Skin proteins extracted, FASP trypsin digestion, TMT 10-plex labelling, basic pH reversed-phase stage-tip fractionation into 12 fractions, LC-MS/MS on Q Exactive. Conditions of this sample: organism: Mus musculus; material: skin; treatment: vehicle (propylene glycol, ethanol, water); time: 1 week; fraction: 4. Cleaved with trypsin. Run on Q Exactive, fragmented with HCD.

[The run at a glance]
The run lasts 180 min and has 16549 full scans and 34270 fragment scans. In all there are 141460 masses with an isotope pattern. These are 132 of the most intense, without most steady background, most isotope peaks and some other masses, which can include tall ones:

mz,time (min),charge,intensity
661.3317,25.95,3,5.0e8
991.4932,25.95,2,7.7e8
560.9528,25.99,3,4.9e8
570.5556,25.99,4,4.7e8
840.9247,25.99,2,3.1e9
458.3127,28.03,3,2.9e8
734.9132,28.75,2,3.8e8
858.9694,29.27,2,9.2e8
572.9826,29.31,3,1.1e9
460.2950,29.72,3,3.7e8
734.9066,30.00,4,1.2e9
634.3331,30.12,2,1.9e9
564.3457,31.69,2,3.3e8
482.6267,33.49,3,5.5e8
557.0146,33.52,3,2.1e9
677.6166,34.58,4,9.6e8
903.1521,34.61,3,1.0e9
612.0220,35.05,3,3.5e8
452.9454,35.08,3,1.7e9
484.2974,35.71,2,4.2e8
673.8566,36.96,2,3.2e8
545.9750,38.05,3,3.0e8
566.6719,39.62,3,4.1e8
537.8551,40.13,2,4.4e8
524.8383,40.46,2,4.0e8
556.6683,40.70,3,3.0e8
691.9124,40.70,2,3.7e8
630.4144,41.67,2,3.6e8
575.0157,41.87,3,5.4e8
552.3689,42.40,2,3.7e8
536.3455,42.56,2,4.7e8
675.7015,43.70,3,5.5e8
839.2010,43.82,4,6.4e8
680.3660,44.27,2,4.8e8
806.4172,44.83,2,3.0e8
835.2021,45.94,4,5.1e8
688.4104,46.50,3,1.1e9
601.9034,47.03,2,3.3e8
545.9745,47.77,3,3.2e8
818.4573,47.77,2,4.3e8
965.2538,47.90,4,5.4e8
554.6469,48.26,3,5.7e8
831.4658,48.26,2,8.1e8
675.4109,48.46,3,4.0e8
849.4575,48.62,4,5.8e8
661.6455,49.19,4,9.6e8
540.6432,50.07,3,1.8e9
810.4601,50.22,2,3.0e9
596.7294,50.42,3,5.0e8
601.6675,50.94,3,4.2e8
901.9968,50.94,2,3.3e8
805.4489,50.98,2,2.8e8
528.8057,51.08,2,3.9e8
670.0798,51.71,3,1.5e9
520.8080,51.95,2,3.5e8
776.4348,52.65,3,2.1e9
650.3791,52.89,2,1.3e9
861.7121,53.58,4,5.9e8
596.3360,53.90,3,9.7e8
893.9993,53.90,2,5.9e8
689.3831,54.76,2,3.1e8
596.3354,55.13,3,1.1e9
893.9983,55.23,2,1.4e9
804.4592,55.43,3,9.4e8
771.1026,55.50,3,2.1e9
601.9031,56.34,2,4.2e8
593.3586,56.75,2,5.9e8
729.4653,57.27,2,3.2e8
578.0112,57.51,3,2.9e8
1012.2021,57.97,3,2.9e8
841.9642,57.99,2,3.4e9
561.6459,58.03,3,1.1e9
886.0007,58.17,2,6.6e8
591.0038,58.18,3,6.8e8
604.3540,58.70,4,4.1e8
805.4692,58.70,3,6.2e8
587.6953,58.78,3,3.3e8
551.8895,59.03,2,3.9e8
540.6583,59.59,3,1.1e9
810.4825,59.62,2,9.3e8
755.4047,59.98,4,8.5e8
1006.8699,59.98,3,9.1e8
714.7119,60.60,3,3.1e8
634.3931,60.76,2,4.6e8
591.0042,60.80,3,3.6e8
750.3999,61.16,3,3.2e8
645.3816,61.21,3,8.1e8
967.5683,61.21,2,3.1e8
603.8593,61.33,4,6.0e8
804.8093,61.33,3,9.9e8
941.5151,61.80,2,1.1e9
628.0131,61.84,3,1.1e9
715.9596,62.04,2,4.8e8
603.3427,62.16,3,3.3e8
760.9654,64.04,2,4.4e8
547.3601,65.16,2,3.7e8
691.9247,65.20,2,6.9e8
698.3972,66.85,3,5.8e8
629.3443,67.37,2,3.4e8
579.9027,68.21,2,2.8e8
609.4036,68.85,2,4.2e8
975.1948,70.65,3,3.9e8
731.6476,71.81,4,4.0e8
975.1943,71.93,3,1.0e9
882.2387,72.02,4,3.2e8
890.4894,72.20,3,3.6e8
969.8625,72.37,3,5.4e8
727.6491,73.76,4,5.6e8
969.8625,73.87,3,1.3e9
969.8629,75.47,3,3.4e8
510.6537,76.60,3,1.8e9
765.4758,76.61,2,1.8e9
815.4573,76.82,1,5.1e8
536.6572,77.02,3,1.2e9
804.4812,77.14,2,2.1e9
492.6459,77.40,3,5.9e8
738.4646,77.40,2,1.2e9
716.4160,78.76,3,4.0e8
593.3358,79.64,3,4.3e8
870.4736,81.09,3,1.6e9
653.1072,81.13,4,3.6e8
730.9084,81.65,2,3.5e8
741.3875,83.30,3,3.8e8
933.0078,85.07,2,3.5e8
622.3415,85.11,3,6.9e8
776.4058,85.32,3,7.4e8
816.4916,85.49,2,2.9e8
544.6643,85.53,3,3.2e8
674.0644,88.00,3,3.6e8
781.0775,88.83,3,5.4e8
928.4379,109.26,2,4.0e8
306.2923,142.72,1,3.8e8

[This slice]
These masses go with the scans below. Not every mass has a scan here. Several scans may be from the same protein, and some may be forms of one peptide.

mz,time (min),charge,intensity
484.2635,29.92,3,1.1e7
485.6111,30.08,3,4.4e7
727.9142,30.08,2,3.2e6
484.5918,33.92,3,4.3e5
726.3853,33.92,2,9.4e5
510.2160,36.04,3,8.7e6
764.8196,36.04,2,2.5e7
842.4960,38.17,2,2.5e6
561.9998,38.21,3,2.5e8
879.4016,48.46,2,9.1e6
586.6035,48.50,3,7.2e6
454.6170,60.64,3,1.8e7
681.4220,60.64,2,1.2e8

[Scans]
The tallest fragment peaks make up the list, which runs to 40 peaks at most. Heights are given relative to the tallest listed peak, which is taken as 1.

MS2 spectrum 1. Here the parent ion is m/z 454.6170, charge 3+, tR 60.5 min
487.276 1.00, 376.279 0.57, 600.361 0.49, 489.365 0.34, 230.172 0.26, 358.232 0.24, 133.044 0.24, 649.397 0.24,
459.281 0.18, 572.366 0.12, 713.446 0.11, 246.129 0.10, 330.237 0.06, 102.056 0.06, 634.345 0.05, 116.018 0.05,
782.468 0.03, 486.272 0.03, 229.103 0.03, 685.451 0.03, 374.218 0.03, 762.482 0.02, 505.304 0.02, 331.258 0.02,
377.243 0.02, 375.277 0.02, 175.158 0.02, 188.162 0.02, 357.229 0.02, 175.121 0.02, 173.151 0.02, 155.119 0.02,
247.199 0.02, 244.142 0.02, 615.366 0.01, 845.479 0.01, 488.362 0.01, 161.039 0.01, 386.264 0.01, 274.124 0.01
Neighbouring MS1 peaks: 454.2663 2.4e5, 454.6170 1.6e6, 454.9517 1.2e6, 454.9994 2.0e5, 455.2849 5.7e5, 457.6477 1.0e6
Fragment matches: 487.276 = b2, 376.279 = y1, 600.361 = b3, 489.365 = y2, 230.172 = whole tag, 358.232 = b1, 133.044 = immonium C(cam), 649.397 = y3, 459.281 = a2, 572.366 = a3, 713.446 = b4, 246.129 = LC(cam)-CO internal, 330.237 = a1, 102.056 = immonium E, 685.451 = a4, 762.482 = y4, 274.124 = LC(cam) internal
Proposed peptides:
1. (tmt)-QELLC(cam)LK(tmt) - 99%
Protein: Keratin, type I cuticular Ha3-II (Krt33b, Q61897, Mus musculus) (or a close relative)

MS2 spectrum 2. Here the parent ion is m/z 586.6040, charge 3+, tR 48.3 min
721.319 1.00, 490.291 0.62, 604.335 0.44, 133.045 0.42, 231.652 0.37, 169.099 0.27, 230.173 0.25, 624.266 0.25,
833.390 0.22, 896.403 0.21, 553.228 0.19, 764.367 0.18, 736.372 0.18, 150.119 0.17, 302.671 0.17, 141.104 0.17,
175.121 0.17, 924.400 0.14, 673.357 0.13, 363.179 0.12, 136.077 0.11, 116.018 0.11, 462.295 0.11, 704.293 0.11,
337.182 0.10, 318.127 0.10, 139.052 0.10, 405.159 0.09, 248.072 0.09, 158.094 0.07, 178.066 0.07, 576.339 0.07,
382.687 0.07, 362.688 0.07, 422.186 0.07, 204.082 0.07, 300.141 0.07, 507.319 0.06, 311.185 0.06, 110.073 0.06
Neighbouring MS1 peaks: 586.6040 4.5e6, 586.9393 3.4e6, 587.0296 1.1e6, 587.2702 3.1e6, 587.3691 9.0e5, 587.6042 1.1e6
Fragment matches: 721.319 = y6, 490.291 = b2, 604.335 = b3, 133.045 = immonium C(cam), 169.099 = PA internal, 230.173 = whole tag, 624.266 = y5, 896.403 = a5, 553.228 = y4, 764.367 = b4, 736.372 = a4, 141.104 = PA-CO internal, 175.121 = y1, 924.400 = b5, 136.077 = immonium Y, 462.295 = a2, 704.293 = y6-NH3, 318.127 = y2-NH3, 405.159 = y3-NH3, 248.072 = SC(cam) internal, 158.094 = y1-NH3, 576.339 = a3, 422.186 = y3, 300.141 = PAM internal
Proposed peptides:
1. (tmt)-PYNC(cam)C(cam)LPAMSC(cam)R - 99%
Protein: Keratin, type I cuticular Ha3-II (Krt33b, Q61897, Mus musculus) (or a close relative)

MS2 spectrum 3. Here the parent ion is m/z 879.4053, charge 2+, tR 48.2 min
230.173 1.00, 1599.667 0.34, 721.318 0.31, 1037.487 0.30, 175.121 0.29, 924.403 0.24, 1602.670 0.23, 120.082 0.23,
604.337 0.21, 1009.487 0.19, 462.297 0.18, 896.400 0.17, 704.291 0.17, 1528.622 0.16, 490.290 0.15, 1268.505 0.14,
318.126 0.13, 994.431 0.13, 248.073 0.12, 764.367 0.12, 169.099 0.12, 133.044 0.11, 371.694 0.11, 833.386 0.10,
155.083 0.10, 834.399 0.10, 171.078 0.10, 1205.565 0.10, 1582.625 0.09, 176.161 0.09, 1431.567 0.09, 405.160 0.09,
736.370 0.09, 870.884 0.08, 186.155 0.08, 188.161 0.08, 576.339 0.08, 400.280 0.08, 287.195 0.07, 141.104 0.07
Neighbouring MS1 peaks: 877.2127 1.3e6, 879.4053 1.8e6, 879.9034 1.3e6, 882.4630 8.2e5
The same neutral mass as scan 2, in a different charge state and at about the same time. The peaks in common include scan 2's b2, b3, b4, b5, y1 and y6.
Fragment matches: 230.173 = whole tag, 721.318 = y6, 1037.487 = b6, 175.121 = y1, 924.403 = b5, 604.337 = b3, 1009.487 = a6, 462.297 = a2, 896.400 = a5, 704.291 = y6-NH3, 490.290 = b2, 1268.505 = y10, 318.126 = y2-NH3, 994.431 = y8, 248.073 = SC(cam) internal, 764.367 = b4, 169.099 = PA internal, 133.044 = immonium C(cam), 834.399 = y7, 1205.565 = b8, 1431.567 = y11, 405.160 = y3-NH3, 736.370 = a4, 870.884 = p-NH3++, 576.339 = a3, 141.104 = PA-CO internal
Proposed peptides:
1. (tmt)-PYNC(cam)C(cam)LPAMSC(cam)R - 99%
Protein: Keratin, type I cuticular Ha3-II (Krt33b, Q61897, Mus musculus) (or a close relative)

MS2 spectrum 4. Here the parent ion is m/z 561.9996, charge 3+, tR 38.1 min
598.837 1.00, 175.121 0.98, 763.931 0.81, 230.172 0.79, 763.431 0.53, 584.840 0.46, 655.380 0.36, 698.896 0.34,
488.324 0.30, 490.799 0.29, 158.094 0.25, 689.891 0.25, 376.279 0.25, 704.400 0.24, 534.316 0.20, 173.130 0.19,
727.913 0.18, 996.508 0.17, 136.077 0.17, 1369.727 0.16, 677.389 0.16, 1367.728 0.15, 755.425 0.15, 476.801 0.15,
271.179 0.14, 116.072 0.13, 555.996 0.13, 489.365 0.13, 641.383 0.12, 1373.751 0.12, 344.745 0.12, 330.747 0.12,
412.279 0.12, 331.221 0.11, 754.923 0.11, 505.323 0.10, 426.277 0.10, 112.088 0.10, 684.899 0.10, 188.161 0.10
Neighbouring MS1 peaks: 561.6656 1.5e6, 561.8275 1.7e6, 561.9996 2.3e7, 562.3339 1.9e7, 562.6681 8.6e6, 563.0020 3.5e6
Fragment matches: 598.837 = b6++, 175.121 = y1, 230.172 = whole tag, 655.380 = b7++, 698.896 = b8++, 488.324 = y4, 490.799 = b4++, 158.094 = y1-NH3, 689.891 = b8-H2O++, 704.400 = y6, 534.316 = b5++, 996.508 = y8, 136.077 = immonium Y, 677.389 = y9++, 271.179 = y2-NH3, 555.996 = p-H2O+++, 344.745 = b2++, 331.221 = b1, 426.277 = b3++, 112.088 = immonium R-NH3
Proposed peptides:
1. (tmt)-TK(tmt)YESELSLR - 99%
Protein: Keratin, type I cuticular Ha3-II (Krt33b, Q61897, Mus musculus) (or a close relative)

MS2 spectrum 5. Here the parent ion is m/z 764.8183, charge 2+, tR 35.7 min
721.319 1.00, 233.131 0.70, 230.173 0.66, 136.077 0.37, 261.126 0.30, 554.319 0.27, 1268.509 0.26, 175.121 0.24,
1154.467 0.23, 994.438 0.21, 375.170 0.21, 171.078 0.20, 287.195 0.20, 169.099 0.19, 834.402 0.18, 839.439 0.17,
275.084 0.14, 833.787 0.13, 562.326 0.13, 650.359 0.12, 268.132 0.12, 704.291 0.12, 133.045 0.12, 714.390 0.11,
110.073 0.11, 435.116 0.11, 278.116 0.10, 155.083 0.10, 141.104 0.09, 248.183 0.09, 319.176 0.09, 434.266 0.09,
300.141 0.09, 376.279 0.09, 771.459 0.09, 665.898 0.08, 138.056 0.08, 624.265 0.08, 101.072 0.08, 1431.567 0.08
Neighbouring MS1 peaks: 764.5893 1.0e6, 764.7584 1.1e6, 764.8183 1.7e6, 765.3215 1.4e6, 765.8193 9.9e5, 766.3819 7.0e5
Against scan 2, the neutral mass is about 229.17 Da lighter. The peaks in common include that scan's y1, y5 and y6. Shifted by that mass: scan 2's b2 to 261.126, b3 to 375.170.
Fragment matches: 721.319 = y6, 233.131 = a2, 136.077 = immonium Y, 261.126 = b2, 1268.509 = y10, 175.121 = y1, 1154.467 = y9, 994.438 = y8, 375.170 = b3, 169.099 = PA internal, 834.402 = y7, 275.084 = NC(cam) internal, 704.291 = y6-NH3, 133.045 = immonium C(cam), 435.116 = NC(cam)C(cam) internal, 278.116 = YN internal, 141.104 = PA-CO internal, 300.141 = PAM internal, 624.265 = y5, 1431.567 = y11
Proposed peptides:
1. PYNC(cam)C(cam)LPAMSC(cam)R - 99%
Protein: Keratin, type I cuticular Ha3-II (Krt33b, Q61897, Mus musculus) (or a close relative)

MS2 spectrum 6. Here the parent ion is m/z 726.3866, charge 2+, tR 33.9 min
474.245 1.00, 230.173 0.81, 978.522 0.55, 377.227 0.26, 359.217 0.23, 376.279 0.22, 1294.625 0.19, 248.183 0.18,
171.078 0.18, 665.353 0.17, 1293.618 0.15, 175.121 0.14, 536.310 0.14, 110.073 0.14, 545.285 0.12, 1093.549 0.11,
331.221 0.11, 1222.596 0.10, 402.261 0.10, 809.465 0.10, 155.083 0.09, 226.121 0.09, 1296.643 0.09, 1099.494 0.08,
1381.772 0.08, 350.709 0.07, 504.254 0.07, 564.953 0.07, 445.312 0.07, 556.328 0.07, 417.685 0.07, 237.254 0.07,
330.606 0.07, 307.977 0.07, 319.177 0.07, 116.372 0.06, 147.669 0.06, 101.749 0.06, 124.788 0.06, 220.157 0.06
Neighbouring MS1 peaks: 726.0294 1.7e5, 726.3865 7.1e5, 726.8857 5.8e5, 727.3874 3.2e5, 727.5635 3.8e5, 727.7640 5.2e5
Fragment matches: 474.245 = b2, 230.173 = whole tag, 978.522 = y6, 359.217 = b1, 376.279 = y1, 665.353 = y3, 536.310 = y2, 545.285 = b3, 1093.549 = y7, 331.221 = a1
Proposed peptides:
1. (tmt)-EN(deam)AELEC(cam)K(tmt) - 99%
Protein: Keratin, type I cuticular Ha3-II (Krt33b, Q61897, Mus musculus) (or a close relative)

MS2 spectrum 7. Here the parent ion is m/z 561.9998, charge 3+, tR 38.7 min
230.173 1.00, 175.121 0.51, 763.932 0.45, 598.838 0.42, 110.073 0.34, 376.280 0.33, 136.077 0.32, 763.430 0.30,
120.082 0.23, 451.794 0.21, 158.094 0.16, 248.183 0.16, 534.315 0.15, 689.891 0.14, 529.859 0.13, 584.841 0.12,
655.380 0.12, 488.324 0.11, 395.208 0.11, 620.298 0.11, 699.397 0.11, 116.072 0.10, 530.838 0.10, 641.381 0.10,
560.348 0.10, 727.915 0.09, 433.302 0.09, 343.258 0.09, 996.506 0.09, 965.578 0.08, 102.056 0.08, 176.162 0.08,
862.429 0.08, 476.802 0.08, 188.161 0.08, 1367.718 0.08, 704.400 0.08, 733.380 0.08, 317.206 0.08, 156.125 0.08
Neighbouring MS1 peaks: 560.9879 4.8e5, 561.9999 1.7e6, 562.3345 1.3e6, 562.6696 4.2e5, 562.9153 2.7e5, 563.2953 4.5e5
The same precursor as scan 4. Shared peaks include that scan's b5++, b6++, b7++, y1, y4, y6 and y8.
Fragment matches: 230.173 = whole tag, 175.121 = y1, 598.838 = b6++, 136.077 = immonium Y, 158.094 = y1-NH3, 534.315 = b5++, 689.891 = b8-H2O++, 655.380 = b7++, 488.324 = y4, 996.506 = y8, 102.056 = immonium E, 704.400 = y6
Proposed peptides:
1. (tmt)-TK(tmt)YESELSLR - 99%
Protein: Keratin, type I cuticular Ha3-II (Krt33b, Q61897, Mus musculus) (or a close relative)

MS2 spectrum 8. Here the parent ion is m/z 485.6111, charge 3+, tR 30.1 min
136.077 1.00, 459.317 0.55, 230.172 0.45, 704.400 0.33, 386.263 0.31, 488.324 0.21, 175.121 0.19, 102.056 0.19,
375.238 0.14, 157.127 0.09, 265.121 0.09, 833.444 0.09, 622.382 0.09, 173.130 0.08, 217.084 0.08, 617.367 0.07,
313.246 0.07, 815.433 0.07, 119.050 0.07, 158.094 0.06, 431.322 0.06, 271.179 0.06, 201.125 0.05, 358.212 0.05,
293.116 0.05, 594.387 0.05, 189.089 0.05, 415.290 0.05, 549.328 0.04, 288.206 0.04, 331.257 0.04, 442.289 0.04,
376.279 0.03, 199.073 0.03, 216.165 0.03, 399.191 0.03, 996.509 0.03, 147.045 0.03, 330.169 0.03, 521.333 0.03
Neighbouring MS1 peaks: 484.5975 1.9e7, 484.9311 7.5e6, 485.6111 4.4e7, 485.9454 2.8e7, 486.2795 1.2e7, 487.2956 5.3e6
Compared with scan 4, the neutral mass is about 229.17 Da lighter. Recurring here: that scan's y1, y4, y6 and y8.
Fragment matches: 136.077 = immonium Y, 459.317 = b2, 230.172 = whole tag, 704.400 = y6, 488.324 = y4, 175.121 = y1, 102.056 = immonium E, 375.238 = y3, 265.121 = YE-CO internal, 833.444 = y7, 622.382 = b3, 173.130 = LS-CO internal, 217.084 = ES internal, 617.367 = y5, 815.433 = y7-H2O, 158.094 = y1-NH3, 431.322 = a2, 271.179 = y2-NH3, 201.125 = LS internal, 358.212 = y3-NH3, 293.116 = YE internal, 594.387 = a3, 189.089 = ES-CO internal, 288.206 = y2, 442.289 = b2-NH3, 199.073 = ES-H2O internal, 996.509 = y8, 330.169 = SEL internal, 521.333 = K(tmt)Y internal
Proposed peptides:
1. TK(tmt)YESELSLR - 99%
Protein: Keratin, type I cuticular Ha3-II (Krt33b, Q61897, Mus musculus) (or a close relative)

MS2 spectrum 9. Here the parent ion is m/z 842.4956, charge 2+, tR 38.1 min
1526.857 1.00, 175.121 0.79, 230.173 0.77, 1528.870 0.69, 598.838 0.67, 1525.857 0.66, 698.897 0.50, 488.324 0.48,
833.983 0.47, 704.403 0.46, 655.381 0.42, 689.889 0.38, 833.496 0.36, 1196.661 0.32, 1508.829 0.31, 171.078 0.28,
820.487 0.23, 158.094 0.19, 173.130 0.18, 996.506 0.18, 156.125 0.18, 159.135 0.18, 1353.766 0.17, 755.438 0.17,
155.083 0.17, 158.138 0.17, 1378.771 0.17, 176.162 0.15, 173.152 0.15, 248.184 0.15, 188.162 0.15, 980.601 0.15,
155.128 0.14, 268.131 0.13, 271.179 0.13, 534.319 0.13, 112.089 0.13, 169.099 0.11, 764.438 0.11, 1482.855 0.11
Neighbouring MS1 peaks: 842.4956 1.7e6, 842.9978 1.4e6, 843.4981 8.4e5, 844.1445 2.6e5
The same neutral mass as scan 4, at another charge and at about the same time. Recurring here: that scan's b5++, b6++, b7++, b8++, y1, y4, y6 and y8.
Fragment matches: 175.121 = y1, 230.173 = whole tag, 598.838 = b6++, 698.897 = b8++, 488.324 = y4, 833.983 = p-NH3++, 704.403 = y6, 655.381 = b7++, 689.889 = b8-H2O++, 833.496 = p-H2O++, 1196.661 = b6, 158.094 = y1-NH3, 996.506 = y8, 1353.766 = y9, 755.438 = b9++, 1378.771 = b8-H2O, 980.601 = b4, 271.179 = y2-NH3, 534.319 = b5++, 112.089 = immonium R-NH3
Proposed peptides:
1. (tmt)-TK(tmt)YESELSLR - 99%
Protein: Keratin, type I cuticular Ha3-II (Krt33b, Q61897, Mus musculus) (or a close relative)

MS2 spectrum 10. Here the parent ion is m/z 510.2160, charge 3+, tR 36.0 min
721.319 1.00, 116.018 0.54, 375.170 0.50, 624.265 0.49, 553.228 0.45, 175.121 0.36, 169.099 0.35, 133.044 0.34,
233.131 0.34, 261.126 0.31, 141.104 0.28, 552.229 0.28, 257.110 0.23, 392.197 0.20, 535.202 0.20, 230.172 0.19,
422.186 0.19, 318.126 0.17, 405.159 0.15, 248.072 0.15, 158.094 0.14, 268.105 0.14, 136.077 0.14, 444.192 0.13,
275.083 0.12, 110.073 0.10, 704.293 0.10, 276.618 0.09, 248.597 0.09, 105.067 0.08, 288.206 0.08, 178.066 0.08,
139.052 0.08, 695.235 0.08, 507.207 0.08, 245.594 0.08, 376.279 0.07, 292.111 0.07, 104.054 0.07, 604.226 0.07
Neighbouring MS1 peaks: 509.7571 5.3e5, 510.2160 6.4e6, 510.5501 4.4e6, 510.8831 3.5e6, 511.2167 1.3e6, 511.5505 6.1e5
Same neutral mass as scan 5, at another charge and at about the same time. The peaks in common include scan 5's b2, b3, y1, y5 and y6.
Fragment matches: 721.319 = y6, 375.170 = b3, 624.265 = y5, 553.228 = y4, 175.121 = y1, 169.099 = PA internal, 133.044 = immonium C(cam), 233.131 = a2, 261.126 = b2, 141.104 = PA-CO internal, 535.202 = b4, 422.186 = y3, 318.126 = y2-NH3, 405.159 = y3-NH3, 248.072 = SC(cam) internal, 158.094 = y1-NH3, 136.077 = immonium Y, 275.083 = NC(cam) internal, 704.293 = y6-NH3, 695.235 = b5, 507.207 = a4, 104.054 = immonium M
Proposed peptides:
1. PYNC(cam)C(cam)LPAMSC(cam)R - 99%
Protein: Keratin, type I cuticular Ha3-II (Krt33b, Q61897, Mus musculus) (or a close relative)

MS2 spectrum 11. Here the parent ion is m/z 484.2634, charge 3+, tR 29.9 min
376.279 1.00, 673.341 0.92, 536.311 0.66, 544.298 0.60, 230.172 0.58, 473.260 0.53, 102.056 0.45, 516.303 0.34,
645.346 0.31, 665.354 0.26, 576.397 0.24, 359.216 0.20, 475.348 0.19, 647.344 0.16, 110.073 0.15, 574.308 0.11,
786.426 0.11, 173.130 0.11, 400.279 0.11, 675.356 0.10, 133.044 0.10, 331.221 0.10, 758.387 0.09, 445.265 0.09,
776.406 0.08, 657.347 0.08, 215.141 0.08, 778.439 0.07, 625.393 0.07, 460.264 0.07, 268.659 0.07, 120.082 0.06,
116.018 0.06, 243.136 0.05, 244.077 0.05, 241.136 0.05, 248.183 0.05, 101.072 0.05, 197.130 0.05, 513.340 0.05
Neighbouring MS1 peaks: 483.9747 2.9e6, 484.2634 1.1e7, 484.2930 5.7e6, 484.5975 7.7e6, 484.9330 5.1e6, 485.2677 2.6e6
Relative to scan 6, this peptide measures about 0.99 Da lighter. Shared peaks include that scan's b1, y1, y2 and y3. Shifted by that mass: that scan's b2 to 473.260, b3 to 544.298.
Fragment matches: 376.279 = y1, 673.341 = b4, 536.311 = y2, 544.298 = b3, 230.172 = whole tag, 473.260 = b2, 102.056 = immonium E, 516.303 = a3, 645.346 = a4, 665.354 = y3, 359.216 = b1, 647.344 = y3-H2O, 786.426 = b5, 133.044 = immonium C(cam), 331.221 = a1, 445.265 = a2, 215.141 = EL-CO internal, 778.439 = y4, 268.659 = y2++, 243.136 = EL internal
Proposed peptides:
1. (tmt)-ENAELEC(cam)K(tmt) - 99%
Protein: Keratin, type I cuticular Ha3-II (Krt33b, Q61897, Mus musculus) (or a close relative)

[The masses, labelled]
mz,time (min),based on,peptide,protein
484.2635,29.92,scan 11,(tmt)-ENAELEC(cam)K(tmt),Krt33b (or a close relative)
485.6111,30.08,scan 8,TK(tmt)YESELSLR,Krt33b (or a close relative)
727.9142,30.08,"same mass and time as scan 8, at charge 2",TK(tmt)YESELSLR,Krt33b (or a close relative)
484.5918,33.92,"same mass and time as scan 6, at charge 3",(tmt)-EN(deam)AELEC(cam)K(tmt),Krt33b (or a close relative)
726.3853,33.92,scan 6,(tmt)-EN(deam)AELEC(cam)K(tmt),Krt33b (or a close relative)
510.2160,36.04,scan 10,PYNC(cam)C(cam)LPAMSC(cam)R,Krt33b (or a close relative)
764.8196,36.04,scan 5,PYNC(cam)C(cam)LPAMSC(cam)R,Krt33b (or a close relative)
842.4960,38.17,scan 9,(tmt)-TK(tmt)YESELSLR,Krt33b (or a close relative)
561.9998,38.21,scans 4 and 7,(tmt)-TK(tmt)YESELSLR,Krt33b (or a close relative)
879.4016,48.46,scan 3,(tmt)-PYNC(cam)C(cam)LPAMSC(cam)R,Krt33b (or a close relative)
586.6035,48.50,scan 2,(tmt)-PYNC(cam)C(cam)LPAMSC(cam)R,Krt33b (or a close relative)
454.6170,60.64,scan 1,(tmt)-QELLC(cam)LK(tmt),Krt33b (or a close relative)
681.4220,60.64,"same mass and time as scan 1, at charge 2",(tmt)-QELLC(cam)LK(tmt),Krt33b (or a close relative)

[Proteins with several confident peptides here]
- Scans 1, 2, 3, 4, 5, 6, 7, 8, 9, 10 and 11: 4 peptides of Keratin, type I cuticular Ha3-II (Krt33b, Q61897, Mus musculus). These scans cover residues 2-13, 80-87, 143-152 and 185-191 of its 404 residues. 1 of the peptides could also come from a close relative.